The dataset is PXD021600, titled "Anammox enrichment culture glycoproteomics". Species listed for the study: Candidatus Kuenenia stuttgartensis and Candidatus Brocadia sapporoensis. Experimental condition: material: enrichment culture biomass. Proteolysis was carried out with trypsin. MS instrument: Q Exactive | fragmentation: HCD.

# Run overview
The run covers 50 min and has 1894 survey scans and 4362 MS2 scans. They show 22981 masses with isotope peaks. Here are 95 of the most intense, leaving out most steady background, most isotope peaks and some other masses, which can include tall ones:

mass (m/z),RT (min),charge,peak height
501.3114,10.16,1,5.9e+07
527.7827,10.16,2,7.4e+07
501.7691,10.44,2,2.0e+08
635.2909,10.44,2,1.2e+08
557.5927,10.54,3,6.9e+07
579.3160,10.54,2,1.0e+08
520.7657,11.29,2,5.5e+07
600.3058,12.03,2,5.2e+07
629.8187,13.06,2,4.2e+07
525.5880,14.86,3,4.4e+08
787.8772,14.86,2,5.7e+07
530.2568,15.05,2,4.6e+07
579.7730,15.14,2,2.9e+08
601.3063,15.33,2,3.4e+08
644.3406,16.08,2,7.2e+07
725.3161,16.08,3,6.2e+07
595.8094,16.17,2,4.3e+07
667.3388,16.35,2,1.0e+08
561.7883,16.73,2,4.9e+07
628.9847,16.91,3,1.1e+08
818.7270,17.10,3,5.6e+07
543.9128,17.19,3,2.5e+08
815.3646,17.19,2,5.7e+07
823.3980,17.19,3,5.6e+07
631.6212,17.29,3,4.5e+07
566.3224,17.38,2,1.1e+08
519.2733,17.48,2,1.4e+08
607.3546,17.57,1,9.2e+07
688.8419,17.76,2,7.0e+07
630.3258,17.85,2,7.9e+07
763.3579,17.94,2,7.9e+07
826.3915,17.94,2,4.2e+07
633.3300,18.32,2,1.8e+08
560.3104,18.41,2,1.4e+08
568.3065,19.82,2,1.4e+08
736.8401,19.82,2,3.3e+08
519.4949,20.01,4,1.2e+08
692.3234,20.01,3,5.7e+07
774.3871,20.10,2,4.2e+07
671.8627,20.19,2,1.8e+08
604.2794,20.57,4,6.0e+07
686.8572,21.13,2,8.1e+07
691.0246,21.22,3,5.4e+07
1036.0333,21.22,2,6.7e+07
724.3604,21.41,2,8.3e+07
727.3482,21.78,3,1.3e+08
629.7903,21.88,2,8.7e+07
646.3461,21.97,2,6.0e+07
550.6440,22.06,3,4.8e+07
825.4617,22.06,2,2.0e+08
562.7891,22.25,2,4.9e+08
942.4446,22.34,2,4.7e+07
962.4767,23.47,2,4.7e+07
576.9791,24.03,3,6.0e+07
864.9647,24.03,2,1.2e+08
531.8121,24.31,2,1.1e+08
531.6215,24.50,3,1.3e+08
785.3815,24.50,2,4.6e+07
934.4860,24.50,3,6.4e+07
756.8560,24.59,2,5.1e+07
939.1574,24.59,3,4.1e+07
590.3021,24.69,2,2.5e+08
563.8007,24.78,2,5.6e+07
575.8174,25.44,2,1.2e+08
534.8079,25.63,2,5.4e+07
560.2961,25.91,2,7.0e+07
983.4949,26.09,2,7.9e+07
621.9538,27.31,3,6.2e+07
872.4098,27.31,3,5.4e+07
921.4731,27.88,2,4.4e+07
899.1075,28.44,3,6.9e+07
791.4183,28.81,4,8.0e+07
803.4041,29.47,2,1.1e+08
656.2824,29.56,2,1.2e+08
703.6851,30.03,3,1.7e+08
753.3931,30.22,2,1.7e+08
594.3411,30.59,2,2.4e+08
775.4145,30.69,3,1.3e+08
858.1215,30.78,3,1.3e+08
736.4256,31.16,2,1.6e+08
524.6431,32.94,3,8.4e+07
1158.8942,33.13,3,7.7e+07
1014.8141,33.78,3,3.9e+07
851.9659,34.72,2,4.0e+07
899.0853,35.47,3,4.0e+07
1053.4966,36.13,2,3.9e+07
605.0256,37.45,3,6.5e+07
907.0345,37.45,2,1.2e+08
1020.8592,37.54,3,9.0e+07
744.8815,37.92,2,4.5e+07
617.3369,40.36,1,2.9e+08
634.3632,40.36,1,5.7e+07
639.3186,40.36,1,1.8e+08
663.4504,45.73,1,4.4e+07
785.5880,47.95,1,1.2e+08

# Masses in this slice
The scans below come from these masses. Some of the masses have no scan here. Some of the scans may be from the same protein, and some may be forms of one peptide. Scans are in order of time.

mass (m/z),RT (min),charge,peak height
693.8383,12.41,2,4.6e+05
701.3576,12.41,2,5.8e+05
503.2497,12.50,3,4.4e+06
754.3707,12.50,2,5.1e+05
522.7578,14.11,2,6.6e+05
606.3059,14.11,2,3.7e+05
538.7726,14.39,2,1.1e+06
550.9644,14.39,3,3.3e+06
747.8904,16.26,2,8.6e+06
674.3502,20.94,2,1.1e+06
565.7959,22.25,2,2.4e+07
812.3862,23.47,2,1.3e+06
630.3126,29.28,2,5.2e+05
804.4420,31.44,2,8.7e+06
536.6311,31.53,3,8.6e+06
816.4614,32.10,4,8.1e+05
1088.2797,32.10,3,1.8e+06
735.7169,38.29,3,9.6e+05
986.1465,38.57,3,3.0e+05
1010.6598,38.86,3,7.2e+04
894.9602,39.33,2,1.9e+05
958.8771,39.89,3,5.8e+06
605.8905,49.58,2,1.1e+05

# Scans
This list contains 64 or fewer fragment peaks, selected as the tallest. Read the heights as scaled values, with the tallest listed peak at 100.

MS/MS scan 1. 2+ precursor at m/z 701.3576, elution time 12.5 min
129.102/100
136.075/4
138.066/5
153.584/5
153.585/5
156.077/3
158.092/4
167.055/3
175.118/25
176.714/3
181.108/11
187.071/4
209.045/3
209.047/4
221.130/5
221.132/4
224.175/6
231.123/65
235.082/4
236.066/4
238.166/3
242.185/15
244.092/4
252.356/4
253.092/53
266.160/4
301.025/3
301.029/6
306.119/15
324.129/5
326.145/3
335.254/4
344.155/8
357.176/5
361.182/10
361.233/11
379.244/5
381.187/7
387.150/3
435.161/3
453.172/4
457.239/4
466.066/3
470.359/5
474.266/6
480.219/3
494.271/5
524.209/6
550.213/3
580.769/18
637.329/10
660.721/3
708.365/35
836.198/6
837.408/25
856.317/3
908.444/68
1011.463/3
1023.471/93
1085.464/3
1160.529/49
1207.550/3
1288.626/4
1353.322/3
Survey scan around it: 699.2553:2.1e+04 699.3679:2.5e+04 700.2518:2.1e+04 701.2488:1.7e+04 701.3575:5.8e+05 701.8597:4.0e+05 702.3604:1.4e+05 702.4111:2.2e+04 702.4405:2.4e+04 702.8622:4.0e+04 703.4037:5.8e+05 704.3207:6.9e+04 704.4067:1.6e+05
Putative IDs:
* IKHDAEAYLGER [firm, 99%]
Source protein: Chaperone protein DnaK (hsp70, Q1Q6N6, Kuenenia stuttgartiensis)
Fragment annotation:
ion	m/z
y9	1023.471
y8	908.444
int HD	253.092
y10	1160.529
y6	708.365
y7	837.408
y1	175.118
y10^2	580.769
b2	242.185
b3-H2O	361.233
y5	637.329
y3	361.182
y3-NH3	344.155
int KHD	381.187
y4	474.266
b2-H2O	224.175
int HDA	324.129
b3	379.244
b4	494.271
int HDAE	453.172
int DA	187.071
y1-NH3	158.092
y11	1288.626
imm Y	136.075
int KH	266.160
y4-NH3	457.239
int KH-CO	238.166
int DAEA	387.150

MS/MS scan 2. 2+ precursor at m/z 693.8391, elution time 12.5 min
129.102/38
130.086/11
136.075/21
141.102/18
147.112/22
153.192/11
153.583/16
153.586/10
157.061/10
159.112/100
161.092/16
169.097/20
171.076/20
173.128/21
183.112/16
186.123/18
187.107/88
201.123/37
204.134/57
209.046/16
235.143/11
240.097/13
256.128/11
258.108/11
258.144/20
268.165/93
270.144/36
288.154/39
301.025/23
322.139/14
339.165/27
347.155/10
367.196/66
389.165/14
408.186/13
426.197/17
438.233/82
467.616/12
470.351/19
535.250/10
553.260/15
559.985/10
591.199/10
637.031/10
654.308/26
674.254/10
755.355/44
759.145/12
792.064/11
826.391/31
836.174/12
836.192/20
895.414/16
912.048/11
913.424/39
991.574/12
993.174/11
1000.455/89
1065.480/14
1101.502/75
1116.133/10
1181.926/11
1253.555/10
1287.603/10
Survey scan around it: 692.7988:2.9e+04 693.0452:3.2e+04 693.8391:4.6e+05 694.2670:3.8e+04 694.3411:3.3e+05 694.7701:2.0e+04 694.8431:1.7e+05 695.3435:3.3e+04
Putative IDs:
* VSVTSSATTDAYGK [firm, 99%]
Source protein: Putative cell surface glycoprotein (S-layer protein) (flu, Q1Q7D5, Kuenenia stuttgartiensis)
Fragment annotation:
ion	m/z
a2	159.112
b3-H2O	268.165
y10	1000.455
b2	187.107
y4	438.233
y11	1101.502
y3	367.196
y2	204.134
y7	755.355
y9	913.424
int SVT	288.154
y1-H2O	129.102
int VT	201.123
int SVT-H2O	270.144
y8	826.391
y6	654.308
y1	147.112
imm Y	136.075
int VT-CO	173.128
b2-H2O	169.097
y2-H2O	186.123
y9-H2O	895.414
int VT-H2O	183.112
y5	553.260
int ATTD	389.165
y1-NH3	130.086
y5-H2O	535.250
y13	1287.603
int TSSA	347.155

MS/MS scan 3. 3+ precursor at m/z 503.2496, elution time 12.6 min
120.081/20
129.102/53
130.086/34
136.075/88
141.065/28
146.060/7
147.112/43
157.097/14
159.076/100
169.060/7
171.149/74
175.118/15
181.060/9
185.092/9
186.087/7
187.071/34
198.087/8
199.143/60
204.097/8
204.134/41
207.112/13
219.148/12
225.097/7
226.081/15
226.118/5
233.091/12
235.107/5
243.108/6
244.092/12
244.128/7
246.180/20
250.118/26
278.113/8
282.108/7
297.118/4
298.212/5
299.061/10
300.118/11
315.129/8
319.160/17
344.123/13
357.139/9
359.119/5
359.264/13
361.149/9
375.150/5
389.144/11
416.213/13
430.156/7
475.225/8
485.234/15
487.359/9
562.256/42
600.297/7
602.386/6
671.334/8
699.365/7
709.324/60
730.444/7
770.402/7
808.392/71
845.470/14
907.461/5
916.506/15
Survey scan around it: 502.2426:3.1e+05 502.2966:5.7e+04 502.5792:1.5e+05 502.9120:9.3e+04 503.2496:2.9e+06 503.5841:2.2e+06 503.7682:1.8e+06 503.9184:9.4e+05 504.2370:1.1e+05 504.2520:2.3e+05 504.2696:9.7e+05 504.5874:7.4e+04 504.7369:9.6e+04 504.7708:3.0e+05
Putative IDs:
* DAQNYADQDKLVK [firm, 99%]
Source protein: Chaperone protein DnaK (hsp70, Q1Q6N6, Kuenenia stuttgartiensis)
Fragment annotation:
ion	m/z
a2	159.076
imm Y	136.075
y1-H2O	129.102
y1	147.112
b2	187.071
y1-NH3	130.086
y2	246.180
y8	916.506
y7	845.470
y3	359.264
y4	487.359
b3	315.129
b2-H2O	169.060
y6	730.444
int ADQD	430.156
y5	602.386
int DQD	359.119
b3-H2O	297.118

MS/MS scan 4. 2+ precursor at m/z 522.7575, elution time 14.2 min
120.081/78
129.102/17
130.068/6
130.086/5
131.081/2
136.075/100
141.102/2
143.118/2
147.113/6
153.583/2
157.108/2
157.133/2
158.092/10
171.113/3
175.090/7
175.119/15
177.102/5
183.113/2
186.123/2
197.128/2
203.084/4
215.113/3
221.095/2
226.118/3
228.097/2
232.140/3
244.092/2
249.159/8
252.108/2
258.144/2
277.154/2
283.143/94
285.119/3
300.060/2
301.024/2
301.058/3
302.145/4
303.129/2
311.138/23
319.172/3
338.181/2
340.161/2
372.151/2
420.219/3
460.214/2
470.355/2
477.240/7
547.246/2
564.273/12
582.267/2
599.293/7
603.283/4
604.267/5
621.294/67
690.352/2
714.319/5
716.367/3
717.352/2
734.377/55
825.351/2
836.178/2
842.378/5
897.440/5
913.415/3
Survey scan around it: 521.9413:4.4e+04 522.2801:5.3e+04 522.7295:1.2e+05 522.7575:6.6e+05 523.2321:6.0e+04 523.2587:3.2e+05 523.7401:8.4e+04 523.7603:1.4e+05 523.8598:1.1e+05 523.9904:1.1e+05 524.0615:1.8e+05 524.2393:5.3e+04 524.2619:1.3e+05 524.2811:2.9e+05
Putative IDs:
* FYIGSGTSGR [firm, 99%]
Source protein: N-acetylmuramic acid 6-phosphate etherase (murQ, Q1Q604, Kuenenia stuttgartiensis)
Fragment annotation:
ion	m/z
imm Y	136.075
a2	283.143
imm F	120.081
y7	621.294
y8	734.377
b2	311.138
y1	175.119
y6	564.273
y1-NH3	158.092
int YI-CO	249.159
y5	477.240
y9	897.440
y7-NH3	604.267
y3-NH3	302.145
y7-H2O	603.283
int IG	171.113
y4	420.219
y8-H2O	716.367
y2-NH3	215.113
y2	232.140
y3	319.172
int IGS	258.144
y5-NH3	460.214
int GSGT	303.129
int YI	277.154
y8-NH3	717.352
y1-H2O	157.108
int IG-CO	143.118
y6-NH3	547.246

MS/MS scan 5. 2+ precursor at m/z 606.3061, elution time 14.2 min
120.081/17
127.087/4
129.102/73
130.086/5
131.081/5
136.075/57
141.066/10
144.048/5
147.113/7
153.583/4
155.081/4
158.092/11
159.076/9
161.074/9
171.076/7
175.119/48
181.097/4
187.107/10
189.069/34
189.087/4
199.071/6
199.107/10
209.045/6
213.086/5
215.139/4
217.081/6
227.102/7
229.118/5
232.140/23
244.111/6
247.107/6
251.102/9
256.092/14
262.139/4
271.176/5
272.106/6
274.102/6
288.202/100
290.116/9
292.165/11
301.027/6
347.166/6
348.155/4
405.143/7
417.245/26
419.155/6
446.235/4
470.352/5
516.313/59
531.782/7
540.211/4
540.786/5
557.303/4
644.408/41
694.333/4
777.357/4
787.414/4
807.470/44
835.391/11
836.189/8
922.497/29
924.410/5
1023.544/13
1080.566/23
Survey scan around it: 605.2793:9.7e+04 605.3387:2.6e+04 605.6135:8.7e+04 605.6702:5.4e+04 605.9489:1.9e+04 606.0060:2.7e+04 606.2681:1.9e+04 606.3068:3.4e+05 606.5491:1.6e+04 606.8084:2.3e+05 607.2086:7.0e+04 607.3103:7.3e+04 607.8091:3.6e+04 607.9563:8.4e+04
Putative IDs:
* MGTDYKVEIR [firm, 99%]
Source protein: Chaperone protein DnaK (hsp70, Q1Q6N6, Kuenenia stuttgartiensis)
Fragment annotation:
ion	m/z
y2	288.202
y4	516.313
imm Y	136.075
y1	175.119
y6	807.470
y5	644.408
b2	189.069
y7	922.497
y3	417.245
y9	1080.566
int GTD-H2O	256.092
y8	1023.544
int YK	292.165
y1-NH3	158.092
int GT-H2O	141.066
b3	290.116
a2	161.074
int GT	159.076
b4	405.143
y9-H2O^2	531.782
b3-H2O	272.106
int GTD	274.102
int TD-H2O	199.071
int TD	217.081
y2-NH3	271.176
y9^2	540.786
b8	924.410
int GT-CO	131.081
int VE	229.118
b7-H2O	777.357
int TD-CO	189.087

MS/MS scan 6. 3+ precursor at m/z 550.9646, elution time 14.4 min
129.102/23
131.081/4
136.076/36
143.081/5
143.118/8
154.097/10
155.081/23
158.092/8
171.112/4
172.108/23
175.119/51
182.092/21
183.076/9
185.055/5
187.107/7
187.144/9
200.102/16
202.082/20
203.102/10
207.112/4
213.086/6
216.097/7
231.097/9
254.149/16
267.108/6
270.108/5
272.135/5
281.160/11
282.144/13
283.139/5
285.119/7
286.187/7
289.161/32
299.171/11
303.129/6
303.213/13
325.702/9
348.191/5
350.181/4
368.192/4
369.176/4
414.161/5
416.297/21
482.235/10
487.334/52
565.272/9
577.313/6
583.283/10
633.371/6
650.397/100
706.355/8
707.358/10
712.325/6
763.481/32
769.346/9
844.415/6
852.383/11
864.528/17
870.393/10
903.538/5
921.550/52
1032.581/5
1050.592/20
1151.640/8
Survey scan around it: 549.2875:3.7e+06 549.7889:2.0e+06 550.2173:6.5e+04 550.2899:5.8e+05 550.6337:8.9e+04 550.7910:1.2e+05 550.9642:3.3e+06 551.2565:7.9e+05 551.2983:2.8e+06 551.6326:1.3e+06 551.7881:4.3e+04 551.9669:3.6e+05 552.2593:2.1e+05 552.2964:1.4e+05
Putative IDs:
* QAVSNTEGTIYAIKR [firm, 99%]
Source protein: Chaperone protein DnaK (hsp70, Q1Q6N6, Kuenenia stuttgartiensis)
Fragment annotation:
ion	m/z
y5	650.397
y8	921.550
y4	487.334
y1	175.119
imm Y	136.076
y6	763.481
a2	172.108
b2-H2O	182.092
y3	416.297
y9	1050.592
int SN	202.082
y7	864.528
b2	200.102
y2	303.213
b3-NH3	282.144
b3-H2O	281.160
b3	299.171
b5-H2O	482.235
b9-H2O	870.393
int TE-CO	203.102
b6-H2O	583.283
b8-H2O	769.346
y5^2	325.702
b2-NH3	183.076
int TE	231.097
y1-NH3	158.092
y10	1151.640
int AV-CO	143.118
y2-NH3	286.187
int VS	187.107
int NT	216.097
int SNT-H2O	285.119
int SNT	303.129
int TE-H2O	213.086
y5-NH3	633.371
b7-H2O	712.325
y9-H2O	1032.581
y8-H2O	903.538
int IYA	348.191
b4-NH3	369.176
int AV	171.112
b4-H2O	368.192

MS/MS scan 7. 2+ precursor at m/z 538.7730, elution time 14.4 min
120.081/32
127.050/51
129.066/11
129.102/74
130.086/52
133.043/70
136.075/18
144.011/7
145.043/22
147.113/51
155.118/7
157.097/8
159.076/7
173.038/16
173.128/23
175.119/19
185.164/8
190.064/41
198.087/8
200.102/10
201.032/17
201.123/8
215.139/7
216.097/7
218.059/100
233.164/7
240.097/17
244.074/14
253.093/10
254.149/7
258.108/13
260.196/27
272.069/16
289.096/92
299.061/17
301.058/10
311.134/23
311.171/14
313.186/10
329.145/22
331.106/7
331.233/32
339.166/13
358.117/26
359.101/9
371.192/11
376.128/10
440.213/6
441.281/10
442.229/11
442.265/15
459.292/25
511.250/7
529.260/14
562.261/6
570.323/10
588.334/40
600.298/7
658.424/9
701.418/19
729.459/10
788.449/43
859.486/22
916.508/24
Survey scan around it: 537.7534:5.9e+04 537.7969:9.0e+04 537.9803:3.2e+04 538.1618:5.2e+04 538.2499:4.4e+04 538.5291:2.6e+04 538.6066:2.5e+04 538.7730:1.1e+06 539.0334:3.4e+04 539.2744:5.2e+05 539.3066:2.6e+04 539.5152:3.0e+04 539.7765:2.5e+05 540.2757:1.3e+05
Putative IDs:
* C(cam)GASIEQALK [firm, 99%]
Source protein: Chaperone protein DnaK (hsp70, Q1Q6N6, Kuenenia stuttgartiensis)
Fragment annotation:
ion	m/z
b2	218.059
b3	289.096
y1-H2O	129.102
a1	133.043
y1-NH3	130.086
y1	147.113
y7	788.449
a2	190.064
y5	588.334
y3	331.233
y2	260.196
b4-H2O	358.117
y4	459.292
y9	916.508
int EQA-H2O	311.134
int SI-CO	173.128
int EQA	329.145
y8	859.486
y6	701.418
int EQ-H2O	240.097
y4-NH3	442.265
int EQ	258.108
int IEQ	371.192
int GA	129.066
int IEQA	442.229
b4	376.128
y4-H2O	441.281
int QA	200.102
y5-H2O	570.323
int QAL	313.186
int SI	201.123
int GAS-H2O	198.087
int GAS	216.097
int AS	159.076

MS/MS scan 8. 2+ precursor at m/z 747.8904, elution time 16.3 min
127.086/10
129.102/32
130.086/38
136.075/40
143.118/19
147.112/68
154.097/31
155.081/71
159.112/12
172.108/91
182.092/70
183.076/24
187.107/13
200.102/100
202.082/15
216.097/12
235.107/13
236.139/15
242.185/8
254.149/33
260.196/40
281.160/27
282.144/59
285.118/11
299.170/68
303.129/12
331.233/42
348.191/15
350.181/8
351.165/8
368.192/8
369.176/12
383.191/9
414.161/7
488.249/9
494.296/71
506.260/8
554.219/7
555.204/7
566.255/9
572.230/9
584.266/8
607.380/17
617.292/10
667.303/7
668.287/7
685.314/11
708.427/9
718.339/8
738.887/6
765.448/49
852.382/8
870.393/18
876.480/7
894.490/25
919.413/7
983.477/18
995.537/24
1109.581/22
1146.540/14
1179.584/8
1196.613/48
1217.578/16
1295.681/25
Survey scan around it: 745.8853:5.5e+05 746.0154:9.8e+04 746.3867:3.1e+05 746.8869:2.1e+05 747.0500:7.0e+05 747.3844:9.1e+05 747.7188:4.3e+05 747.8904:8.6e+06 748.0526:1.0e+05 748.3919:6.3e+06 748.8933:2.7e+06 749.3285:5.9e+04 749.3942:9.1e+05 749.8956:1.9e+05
Against scan 6, the neutral mass is about 156.11 Da lighter. Recurring here: that scan's b2 and b3. Shifted by that mass: scan 6's y2 to 147.112 (y1 here), y3 to 260.196 (y2 here), y4 to 331.233 (y3 here), y5 to 494.296 (y4 here), y6 to 607.380 (y5 here).
Putative IDs:
* QAVSNTEGTIYAIK [firm, 99%]
Source protein: Chaperone protein DnaK (hsp70, Q1Q6N6, Kuenenia stuttgartiensis)
Fragment annotation:
ion	m/z
b2	200.102
a2	172.108
y4	494.296
b2-H2O	182.092
y1	147.112
b3	299.170
b3-NH3	282.144
y7	765.448
y11	1196.613
y3	331.233
imm Y	136.075
y2	260.196
y1-NH3	130.086
y1-H2O	129.102
b3-H2O	281.160
y8	894.490
y12	1295.681
b2-NH3	183.076
y9	995.537
y10	1109.581
b9-H2O	870.393
b10-H2O	983.477
y5	607.380
b12-H2O	1217.578
int IYA	348.191
int SN	202.082
b11-H2O	1146.540
int YA	235.107
int VS	187.107
int VS-CO	159.112
int SNT	303.129
b4-NH3	369.176
int NT	216.097
int SNT-H2O	285.118
y6	708.427
b4-H2O	368.192
b6-NH3	584.266
y11-NH3	1179.584
y2-H2O	242.185
y8-H2O	876.480
prec-H2O^2	738.887

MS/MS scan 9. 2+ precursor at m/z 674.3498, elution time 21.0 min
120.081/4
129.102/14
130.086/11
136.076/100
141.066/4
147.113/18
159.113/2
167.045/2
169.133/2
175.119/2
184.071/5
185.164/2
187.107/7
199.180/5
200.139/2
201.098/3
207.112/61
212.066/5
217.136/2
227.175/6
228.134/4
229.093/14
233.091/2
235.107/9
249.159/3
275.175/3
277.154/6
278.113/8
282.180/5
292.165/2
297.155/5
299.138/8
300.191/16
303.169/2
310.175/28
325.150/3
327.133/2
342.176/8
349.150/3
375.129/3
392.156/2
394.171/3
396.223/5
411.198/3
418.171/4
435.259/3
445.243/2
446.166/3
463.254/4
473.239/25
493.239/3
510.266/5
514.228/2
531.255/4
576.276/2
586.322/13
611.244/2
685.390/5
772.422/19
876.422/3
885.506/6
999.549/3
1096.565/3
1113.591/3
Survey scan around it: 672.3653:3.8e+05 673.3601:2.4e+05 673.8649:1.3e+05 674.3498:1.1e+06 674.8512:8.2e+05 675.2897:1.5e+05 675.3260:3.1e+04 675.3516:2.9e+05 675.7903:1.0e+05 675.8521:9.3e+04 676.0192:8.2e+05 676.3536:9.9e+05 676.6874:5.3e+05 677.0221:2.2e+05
Putative IDs:
* AYNNLSVIYYK [firm, 99%]
Source protein: Uncharacterized protein (KsCSTR_19790, Q1Q2M4, Kuenenia stuttgartiensis)
Fragment annotation:
ion	m/z
imm Y	136.076
a2	207.112
y2	310.175
y3	473.239
y6	772.422
y1	147.113
int LSV	300.191
y1-H2O	129.102
int NN	229.093
y4	586.322
y1-NH3	130.086
b2	235.107
int NNL	342.176
int YN	278.113
int YY-CO	299.138
int SV	187.107
int IY	277.154
y7	885.506
int LSV-H2O	282.180
y5	685.390
int SVIY	463.254
int NL	228.134
int IY-CO	249.159
y9	1113.591
int NN-CO	201.098
b3	349.150
b4-NH3	446.166
y8	999.549
y9-NH3	1096.565
y2-H2O	292.165
int YY	327.133
b5	576.276
int YNN	392.156
int NL-CO	200.139
int SV-CO	159.113

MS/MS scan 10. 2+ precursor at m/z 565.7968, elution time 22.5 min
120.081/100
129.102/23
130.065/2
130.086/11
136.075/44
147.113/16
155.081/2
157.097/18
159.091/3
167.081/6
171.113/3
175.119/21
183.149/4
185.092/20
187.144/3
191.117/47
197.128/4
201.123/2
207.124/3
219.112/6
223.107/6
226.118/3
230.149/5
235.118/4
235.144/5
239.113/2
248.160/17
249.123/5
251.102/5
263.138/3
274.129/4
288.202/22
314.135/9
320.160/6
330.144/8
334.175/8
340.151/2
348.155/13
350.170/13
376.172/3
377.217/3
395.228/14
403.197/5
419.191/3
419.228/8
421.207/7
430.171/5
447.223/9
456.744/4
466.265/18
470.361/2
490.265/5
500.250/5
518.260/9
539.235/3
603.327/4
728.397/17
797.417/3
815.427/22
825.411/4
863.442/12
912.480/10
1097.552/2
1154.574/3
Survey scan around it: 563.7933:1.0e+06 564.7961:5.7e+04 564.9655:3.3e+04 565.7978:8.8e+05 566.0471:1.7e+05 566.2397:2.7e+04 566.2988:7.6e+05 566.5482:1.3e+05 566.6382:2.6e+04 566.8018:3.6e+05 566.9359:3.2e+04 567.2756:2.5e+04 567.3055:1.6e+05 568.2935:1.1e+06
Putative IDs:
* AFPSYVAFTK [firm, 99%]
Source protein: Chaperone protein DnaK (hsp70, Q1Q6N6, Kuenenia stuttgartiensis)
Fragment annotation:
ion	m/z
imm F	120.081
a2	191.117
imm Y	136.075
y1-H2O	129.102
y7	815.427
int PS	185.092
int PS-CO	157.097
y4	466.265
y2	248.160
y6	728.397
y1	147.113
y3	395.228
int SYV	350.170
int PSY	348.155
y1-NH3	130.086
y8	912.480
int PSYVA	518.260
int PSYV	447.223
int PSY-H2O	330.144
int VAFT	419.228
int YVA	334.175
int SYVA	421.207
b2	219.112
int PS-H2O	167.081
int SY-CO	223.107
int AFT	320.160
y2-H2O	230.149
int FT	249.123
int YV-CO	235.144
int SY	251.102
b4	403.197
y8^2	456.744
int YV	263.138
y3-H2O	377.217
y7-H2O	797.417
int VA	171.113

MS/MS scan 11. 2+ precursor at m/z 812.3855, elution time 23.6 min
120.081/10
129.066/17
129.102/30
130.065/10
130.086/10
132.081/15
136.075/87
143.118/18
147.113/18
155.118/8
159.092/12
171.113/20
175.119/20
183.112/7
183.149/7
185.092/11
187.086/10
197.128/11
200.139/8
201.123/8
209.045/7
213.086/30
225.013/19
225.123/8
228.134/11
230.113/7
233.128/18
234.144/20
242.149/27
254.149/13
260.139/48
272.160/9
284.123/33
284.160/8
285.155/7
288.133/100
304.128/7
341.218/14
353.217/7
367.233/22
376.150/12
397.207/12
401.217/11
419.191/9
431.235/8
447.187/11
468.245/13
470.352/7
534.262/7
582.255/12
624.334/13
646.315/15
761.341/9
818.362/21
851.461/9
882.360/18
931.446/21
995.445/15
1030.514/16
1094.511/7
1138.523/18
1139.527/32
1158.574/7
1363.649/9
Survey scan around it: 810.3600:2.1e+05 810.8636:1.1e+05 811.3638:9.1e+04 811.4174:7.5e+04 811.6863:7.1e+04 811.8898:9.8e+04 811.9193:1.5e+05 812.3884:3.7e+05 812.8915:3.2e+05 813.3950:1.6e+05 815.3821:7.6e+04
Putative IDs:
* YPDAYYNLGVAYSK [firm, 99%]
Source protein: Uncharacterized protein (KsCSTR_19790, Q1Q2M4, Kuenenia stuttgartiensis)
Fragment annotation:
ion	m/z
imm Y	136.075
int PDA	284.123
y1-H2O	129.102
y2	234.144
b10-H2O	1138.523
a2	233.128
y1	147.113
int LGVA	341.218
y6	624.334
y4	468.245
y3	397.207
b3	376.150
int GVA	228.134
b4	447.187
y1-NH3	130.086
y8	851.461
a4	419.191
y12	1363.649
int NLG	285.155

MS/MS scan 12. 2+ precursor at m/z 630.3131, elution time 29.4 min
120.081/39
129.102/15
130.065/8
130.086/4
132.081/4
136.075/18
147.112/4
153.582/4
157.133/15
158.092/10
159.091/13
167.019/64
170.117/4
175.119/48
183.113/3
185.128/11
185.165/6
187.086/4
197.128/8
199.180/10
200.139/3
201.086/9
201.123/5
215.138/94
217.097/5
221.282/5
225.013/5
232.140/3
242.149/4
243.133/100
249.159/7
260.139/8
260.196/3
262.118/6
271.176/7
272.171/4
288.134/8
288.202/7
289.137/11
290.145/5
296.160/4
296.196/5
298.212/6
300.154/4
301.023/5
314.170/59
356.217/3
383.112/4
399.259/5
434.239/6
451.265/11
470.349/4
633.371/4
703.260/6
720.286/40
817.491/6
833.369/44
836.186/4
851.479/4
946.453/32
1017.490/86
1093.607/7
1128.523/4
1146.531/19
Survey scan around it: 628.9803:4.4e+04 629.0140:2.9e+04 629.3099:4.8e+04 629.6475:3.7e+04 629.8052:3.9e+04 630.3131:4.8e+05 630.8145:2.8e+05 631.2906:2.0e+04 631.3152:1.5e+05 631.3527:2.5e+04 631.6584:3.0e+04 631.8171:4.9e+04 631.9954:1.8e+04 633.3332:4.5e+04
Putative IDs: not identified

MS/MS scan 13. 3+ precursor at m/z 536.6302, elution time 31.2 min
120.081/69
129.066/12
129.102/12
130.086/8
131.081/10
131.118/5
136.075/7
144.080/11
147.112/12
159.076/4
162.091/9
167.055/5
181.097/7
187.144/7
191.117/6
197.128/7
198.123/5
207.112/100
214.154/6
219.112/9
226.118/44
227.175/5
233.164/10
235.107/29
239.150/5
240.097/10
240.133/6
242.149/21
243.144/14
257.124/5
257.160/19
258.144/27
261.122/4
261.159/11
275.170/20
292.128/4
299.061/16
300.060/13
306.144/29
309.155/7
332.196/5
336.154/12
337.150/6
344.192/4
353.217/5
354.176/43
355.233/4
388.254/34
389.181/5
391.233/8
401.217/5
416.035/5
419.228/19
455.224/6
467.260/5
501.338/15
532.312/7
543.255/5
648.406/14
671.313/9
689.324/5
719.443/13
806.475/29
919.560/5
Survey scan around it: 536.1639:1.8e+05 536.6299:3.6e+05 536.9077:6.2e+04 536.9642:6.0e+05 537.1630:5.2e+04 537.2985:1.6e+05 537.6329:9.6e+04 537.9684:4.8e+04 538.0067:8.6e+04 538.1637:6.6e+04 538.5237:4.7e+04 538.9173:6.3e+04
Putative IDs:
* SFTPQQISAFILQK [firm, 99%]
Source protein: Chaperone protein DnaK (hsp70, Q1Q6N6, Kuenenia stuttgartiensis)
Fragment annotation:
ion	m/z
a2	207.112
imm F	120.081
int PQ	226.118
int PQQ	354.176
y3	388.254
y7	806.475
b2	235.107
int SAF	306.144
y2-NH3	258.144
int QI	242.149
y2	275.170
y2-H2O	257.160
int ISAF	419.228
y4	501.338
y5	648.406
y6	719.443
y1	147.112
y1-H2O	129.102
b3	336.154
int FI	261.159
int FI-CO	233.164
int SA-CO	131.081
b6-H2O	671.313
int AF	219.112
y1-NH3	130.086
int QI-CO	214.154
int AF-CO	191.117
int TPQQ	455.224
y8	919.560
int AFI	332.196
int PQ-CO	198.123
int IL	227.175
b6	689.324
int PQQI	467.260
b5-H2O	543.255
int QQ	257.124
int SA	159.076
int ILQ	355.233

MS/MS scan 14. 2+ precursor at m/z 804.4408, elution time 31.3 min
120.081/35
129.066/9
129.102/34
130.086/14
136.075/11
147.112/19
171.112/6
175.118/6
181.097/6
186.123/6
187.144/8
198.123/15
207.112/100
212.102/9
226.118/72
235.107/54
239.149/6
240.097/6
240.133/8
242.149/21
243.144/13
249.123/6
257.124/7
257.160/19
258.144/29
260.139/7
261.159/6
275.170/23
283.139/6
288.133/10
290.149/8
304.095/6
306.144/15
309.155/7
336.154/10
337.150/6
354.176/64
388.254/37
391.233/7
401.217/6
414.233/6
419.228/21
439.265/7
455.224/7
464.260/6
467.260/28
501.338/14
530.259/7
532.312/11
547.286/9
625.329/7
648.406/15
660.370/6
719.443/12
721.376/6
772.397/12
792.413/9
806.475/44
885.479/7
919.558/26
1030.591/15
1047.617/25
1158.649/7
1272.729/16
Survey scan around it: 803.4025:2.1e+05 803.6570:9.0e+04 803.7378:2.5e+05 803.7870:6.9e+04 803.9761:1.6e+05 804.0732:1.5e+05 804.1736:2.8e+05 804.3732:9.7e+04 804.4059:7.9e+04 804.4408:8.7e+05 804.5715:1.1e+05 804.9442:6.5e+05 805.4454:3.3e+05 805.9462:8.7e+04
Same neutral mass as scan 13, in a different charge state and at about the same time. Recurring here: that scan's y1, y2, y3, y4, y5, y6, y7 and y8.
Putative IDs:
* SFTPQQISAFILQK [firm, 99%]
Source protein: Chaperone protein DnaK (hsp70, Q1Q6N6, Kuenenia stuttgartiensis)
Fragment annotation:
ion	m/z
a2	207.112
int PQ	226.118
int PQQ	354.176
b2	235.107
y7	806.475
y3	388.254
imm F	120.081
y1-H2O	129.102
y2-NH3	258.144
int PQQI	467.260
y8	919.558
y9	1047.617
y2	275.170
int QI	242.149
int ISAF	419.228
y1	147.112
y2-H2O	257.160
y11	1272.729
int PQ-CO	198.123
int SAF	306.144
y9-NH3	1030.591
y5	648.406
y4	501.338
y1-NH3	130.086
y6	719.443
int SAF-H2O	288.133
b3	336.154
int PQQISA	625.329
y10-NH3	1158.649
int QQ	257.124
int TPQQ	455.224
int FI	261.159
int FT	249.123

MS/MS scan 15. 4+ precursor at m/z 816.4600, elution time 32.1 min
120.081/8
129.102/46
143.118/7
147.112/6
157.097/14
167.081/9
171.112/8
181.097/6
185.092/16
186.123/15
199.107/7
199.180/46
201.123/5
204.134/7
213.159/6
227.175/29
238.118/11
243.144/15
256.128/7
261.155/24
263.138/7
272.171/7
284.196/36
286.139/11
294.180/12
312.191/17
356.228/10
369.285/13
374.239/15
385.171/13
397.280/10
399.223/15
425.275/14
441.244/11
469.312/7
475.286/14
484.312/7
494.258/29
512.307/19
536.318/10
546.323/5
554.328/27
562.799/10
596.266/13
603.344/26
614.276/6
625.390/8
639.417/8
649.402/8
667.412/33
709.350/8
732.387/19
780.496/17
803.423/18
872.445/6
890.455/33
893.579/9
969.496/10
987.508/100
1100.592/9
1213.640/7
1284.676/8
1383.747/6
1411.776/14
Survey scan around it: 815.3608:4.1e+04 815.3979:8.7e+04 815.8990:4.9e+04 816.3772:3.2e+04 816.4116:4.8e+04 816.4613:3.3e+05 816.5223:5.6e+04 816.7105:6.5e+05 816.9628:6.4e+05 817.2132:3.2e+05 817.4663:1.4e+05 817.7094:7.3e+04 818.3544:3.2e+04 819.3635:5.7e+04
Putative IDs:
* IIGIDLGTSNSAAAVLIGGKPTIIPSAEGATIGGK [firm, 99%]
Source protein: Chaperone protein DnaK (hsp70, Q1Q6N6, Kuenenia stuttgartiensis)
Fragment annotation:
ion	m/z
y11	987.508
a2	199.180
y1-H2O	129.102
b3	284.196
y10	890.455
y11^2	494.258
b2	227.175
y7	603.344
y3	261.155
y8	732.387
b5	512.307
y9	803.423
int PTI	312.191
int PS	185.092
int IGID	399.223
y2-H2O	186.123
y4	374.239
y3-H2O	243.144
y5	475.286
y15	1411.776
int PTII	425.275
int PS-CO	157.097
a4	369.285
int PSAE	385.171
int PTI-H2O	294.180
int GID	286.139
int PSA-H2O	238.118
b4	397.280
y11-H2O	969.496
y4-H2O	356.228
y12	1100.592
int PS-H2O	167.081
b6	625.390
b14	1284.676
int IG	171.112
int PSA	256.128
int IG-CO	143.118
int PT	199.107
b13	1213.640
y2	204.134
a5	484.312
int PT-H2O	181.097
int VL	213.159
b15	1383.747
y1	147.112
y10-H2O	872.445
y6	546.323

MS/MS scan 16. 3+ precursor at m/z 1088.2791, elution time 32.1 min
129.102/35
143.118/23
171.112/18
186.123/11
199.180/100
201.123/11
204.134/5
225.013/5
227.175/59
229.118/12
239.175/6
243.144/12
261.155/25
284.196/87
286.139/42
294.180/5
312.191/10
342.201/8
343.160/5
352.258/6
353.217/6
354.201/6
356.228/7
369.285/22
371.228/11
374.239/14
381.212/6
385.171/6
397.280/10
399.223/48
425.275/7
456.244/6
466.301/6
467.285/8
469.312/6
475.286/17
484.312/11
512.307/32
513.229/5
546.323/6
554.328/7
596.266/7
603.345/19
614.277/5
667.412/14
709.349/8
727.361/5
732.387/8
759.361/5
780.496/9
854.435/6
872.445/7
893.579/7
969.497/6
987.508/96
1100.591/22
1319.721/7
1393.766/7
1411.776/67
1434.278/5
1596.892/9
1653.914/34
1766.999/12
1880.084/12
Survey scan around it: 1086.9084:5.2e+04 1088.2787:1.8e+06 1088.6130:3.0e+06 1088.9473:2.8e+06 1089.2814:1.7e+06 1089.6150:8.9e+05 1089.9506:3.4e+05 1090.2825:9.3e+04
The same neutral mass as scan 15, at another charge and at about the same time. Shared peaks include scan 15's y4, y5, y6, y7, y8, y11, y12 and y15.
Putative IDs:
* IIGIDLGTSNSAAAVLIGGKPTIIPSAEGATIGGK [firm, 99%]
Source protein: Chaperone protein DnaK (hsp70, Q1Q6N6, Kuenenia stuttgartiensis)
Fragment annotation:
ion	m/z
a2	199.180
y11	987.508
b3	284.196
y15	1411.776
b2	227.175
int IGID	399.223
int GID	286.139
y1-H2O	129.102
y18	1653.914
b5	512.307
y3	261.155
int IG-CO	143.118
y12	1100.591
a4	369.285
y7	603.345
int IG	171.112
y5	475.286
y4	374.239
y19	1766.999
y20	1880.084
y3-H2O	243.144
int ID	229.118
y2-H2O	186.123
int ID-CO	201.123
a5	484.312
int PTI	312.191
b4	397.280
y17	1596.892
y8	732.387
int IDL	342.201
y15-H2O	1393.766
y4-H2O	356.228
y29^2	1319.721
int PTII	425.275
y10-H2O	872.445
y6	546.323
int PSAE	385.171
y11-H2O	969.497
y2	204.134
int PTI-H2O	294.180
int PSAEGA	513.229

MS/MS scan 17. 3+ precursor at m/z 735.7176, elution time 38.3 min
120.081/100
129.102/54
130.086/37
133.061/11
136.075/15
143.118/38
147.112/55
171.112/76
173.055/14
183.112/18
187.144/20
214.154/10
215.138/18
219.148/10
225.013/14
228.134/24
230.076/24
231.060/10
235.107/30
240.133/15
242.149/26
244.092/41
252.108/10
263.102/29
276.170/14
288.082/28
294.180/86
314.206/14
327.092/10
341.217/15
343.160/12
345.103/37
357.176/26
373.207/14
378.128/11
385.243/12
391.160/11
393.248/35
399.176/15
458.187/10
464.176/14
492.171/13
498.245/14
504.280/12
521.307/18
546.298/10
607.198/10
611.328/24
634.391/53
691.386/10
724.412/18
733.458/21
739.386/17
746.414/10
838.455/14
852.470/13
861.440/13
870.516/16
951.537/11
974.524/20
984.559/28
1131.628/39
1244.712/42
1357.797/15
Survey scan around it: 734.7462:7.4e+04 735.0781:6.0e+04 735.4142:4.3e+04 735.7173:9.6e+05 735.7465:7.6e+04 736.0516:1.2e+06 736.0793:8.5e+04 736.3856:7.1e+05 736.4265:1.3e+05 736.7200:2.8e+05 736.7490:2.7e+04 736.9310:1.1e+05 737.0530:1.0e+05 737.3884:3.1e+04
Putative IDs:
* LGGDDFDQLLFNHVLQVFK [firm, 99%]
Source protein: Chaperone protein DnaK (dnaK, Q1Q021, Kuenenia stuttgartiensis)
Fragment annotation:
ion	m/z
imm F	120.081
y2	294.180
b2	171.112
y1	147.112
y1-H2O	129.102
y5	634.391
y10	1244.712
int DQ	244.092
y9	1131.628
a2	143.118
y1-NH3	130.086
int GGDD	345.103
y3	393.248
int DF-CO	235.107
int DF	263.102
y8	984.559
int GDD	288.082
int QL	242.149
int DQL	357.176
int GGD	230.076
b3	228.134
y6	733.458
y4	521.307
y7	870.516
int FNH	399.176
int VLQ	341.217
y11	1357.797
y2-H2O	276.170
int GD	173.055
int FNHV	498.245
b4	343.160
y4-NH3	504.280
int DDF	378.128
int FDQ	391.160
int DD	231.060
int NH	252.108
int QL-CO	214.154
b5	458.187

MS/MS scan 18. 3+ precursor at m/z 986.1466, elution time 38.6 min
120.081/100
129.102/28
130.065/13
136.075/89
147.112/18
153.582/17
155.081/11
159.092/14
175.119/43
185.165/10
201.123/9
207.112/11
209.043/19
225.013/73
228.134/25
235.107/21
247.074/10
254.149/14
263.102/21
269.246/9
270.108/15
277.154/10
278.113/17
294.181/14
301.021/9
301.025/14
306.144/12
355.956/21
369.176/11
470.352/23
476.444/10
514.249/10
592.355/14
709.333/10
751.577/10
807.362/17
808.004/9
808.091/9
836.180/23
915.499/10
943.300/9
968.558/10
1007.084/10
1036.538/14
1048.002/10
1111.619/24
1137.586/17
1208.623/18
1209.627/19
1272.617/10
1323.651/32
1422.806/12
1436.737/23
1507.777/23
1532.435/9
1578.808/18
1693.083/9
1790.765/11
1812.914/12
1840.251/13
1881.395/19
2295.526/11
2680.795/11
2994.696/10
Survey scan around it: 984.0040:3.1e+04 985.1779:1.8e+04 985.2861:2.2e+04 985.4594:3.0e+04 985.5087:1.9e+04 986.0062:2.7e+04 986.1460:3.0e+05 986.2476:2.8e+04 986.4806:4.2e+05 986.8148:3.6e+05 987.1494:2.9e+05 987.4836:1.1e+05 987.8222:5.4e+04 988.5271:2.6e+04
Putative IDs:
* FDMGFYNLGVAYAAIDATDESIAAFKR [good, 90%]
Source protein: Uncharacterized protein (KsCSTR_19790, Q1Q2M4, Kuenenia stuttgartiensis)
Fragment annotation:
ion	m/z
imm F	120.081
imm Y	136.075
y1	175.119
y12	1323.651
int GVA	228.134
y14	1507.777
y13	1436.737
b2	263.102
a2	235.107
y11 isotope	1209.627
y11	1208.623
y15	1578.808
y10	1137.586
y9	1036.538
y5	592.355
int AYA	306.144
y17	1812.914

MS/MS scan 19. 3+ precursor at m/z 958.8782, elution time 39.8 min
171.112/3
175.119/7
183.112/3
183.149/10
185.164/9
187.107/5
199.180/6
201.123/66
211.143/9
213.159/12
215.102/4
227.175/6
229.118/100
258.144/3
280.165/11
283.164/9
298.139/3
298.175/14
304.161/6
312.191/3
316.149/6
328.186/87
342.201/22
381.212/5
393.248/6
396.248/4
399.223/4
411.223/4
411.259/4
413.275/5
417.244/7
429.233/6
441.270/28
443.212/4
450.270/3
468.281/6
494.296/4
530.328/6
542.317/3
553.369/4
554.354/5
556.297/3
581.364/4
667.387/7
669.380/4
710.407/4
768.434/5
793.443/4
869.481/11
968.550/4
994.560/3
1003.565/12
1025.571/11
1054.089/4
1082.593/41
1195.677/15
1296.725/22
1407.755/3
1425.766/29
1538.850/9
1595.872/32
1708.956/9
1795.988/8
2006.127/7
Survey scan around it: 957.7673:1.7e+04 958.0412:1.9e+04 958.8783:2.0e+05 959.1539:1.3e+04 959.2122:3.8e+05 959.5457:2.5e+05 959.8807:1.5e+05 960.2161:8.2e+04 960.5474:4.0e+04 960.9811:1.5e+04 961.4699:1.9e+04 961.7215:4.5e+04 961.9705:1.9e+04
Putative IDs:
* DLVLLDVTPLSLGIETLGGVTTHLIER [firm, 99%]
Source protein: Chaperone protein DnaK (hsp70, Q1Q6N6, Kuenenia stuttgartiensis)
Fragment annotation:
ion	m/z
b2	229.118
b3	328.186
a2	201.123
y10	1082.593
y15	1595.872
y13	1425.766
b4	441.270
int LLD	342.201
y12	1296.725
y11	1195.677
int VTP	298.175
int LV	213.159
y19^2	1003.565
int VTP-H2O	280.165
y9	1025.571
int PL-CO	183.149
int LV-CO	185.164
y16	1708.956
y14	1538.850
int PL	211.143
y17	1795.988
y3	417.244
b20	2006.127
y1	175.119
y5	667.387
int PLSLG	468.281
int LDVT	429.233
y4	530.328
y2	304.161
int DVT	316.149
int LL-CO	199.180
int LL	227.175
y6	768.434
int DV-CO	187.107
b5	554.354
a4	413.275
int VTPL	411.259
int TPLS	399.223
int DV	215.102
int PLSLGI	581.364
y20^2	1054.089
y8	968.550
b6	669.380
y13-H2O	1407.755
int LG	171.112
int DVT-H2O	298.139
int SLG	258.144
int TPL	312.191
y19-H2O^2	994.560

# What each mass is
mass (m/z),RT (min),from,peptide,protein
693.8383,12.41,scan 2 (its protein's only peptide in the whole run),VSVTSSATTDAYGK,flu (rests on one peptide)
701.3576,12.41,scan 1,IKHDAEAYLGER,hsp70
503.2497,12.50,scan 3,DAQNYADQDKLVK,hsp70
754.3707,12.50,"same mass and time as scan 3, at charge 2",DAQNYADQDKLVK,hsp70
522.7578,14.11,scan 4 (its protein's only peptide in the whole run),FYIGSGTSGR,murQ (rests on one peptide)
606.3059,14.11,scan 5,MGTDYKVEIR,hsp70
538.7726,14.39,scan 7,C(cam)GASIEQALK,hsp70
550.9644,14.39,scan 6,QAVSNTEGTIYAIKR,hsp70
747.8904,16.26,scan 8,QAVSNTEGTIYAIK,hsp70
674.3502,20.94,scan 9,AYNNLSVIYYK,Uncharacterized protein (Q1Q2M4)
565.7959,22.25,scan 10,AFPSYVAFTK,hsp70
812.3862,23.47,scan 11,YPDAYYNLGVAYSK,Uncharacterized protein (Q1Q2M4)
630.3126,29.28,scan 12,unknown,-
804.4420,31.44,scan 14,SFTPQQISAFILQK,hsp70
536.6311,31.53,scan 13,SFTPQQISAFILQK,hsp70
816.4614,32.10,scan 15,IIGIDLGTSNSAAAVLIGGKPTIIPSAEGATIGGK,hsp70
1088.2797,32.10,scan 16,IIGIDLGTSNSAAAVLIGGKPTIIPSAEGATIGGK,hsp70
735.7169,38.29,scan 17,LGGDDFDQLLFNHVLQVFK,dnaK
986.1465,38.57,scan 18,FDMGFYNLGVAYAAIDATDESIAAFKR,Uncharacterized protein (Q1Q2M4)
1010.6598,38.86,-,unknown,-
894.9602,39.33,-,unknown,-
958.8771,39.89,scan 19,DLVLLDVTPLSLGIETLGGVTTHLIER,hsp70
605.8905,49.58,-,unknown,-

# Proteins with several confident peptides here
- Scans 1, 3, 5, 6, 7, 8, 10, 13, 14, 15, 16 and 19: 10 peptides of Chaperone protein DnaK (hsp70, Q1Q6N6, Kuenenia stuttgartiensis). These scans cover residues 4-48, 61-75, 77-86, 89-114, 292-301, 364-390 and 494-506 of its 622 residues.
- Scans 9, 11 and 18: 3 peptides of Uncharacterized protein (KsCSTR_19790, Q1Q2M4, Kuenenia stuttgartiensis). These scans cover residues 83-93, 148-174 and 182-195 of its 234 residues.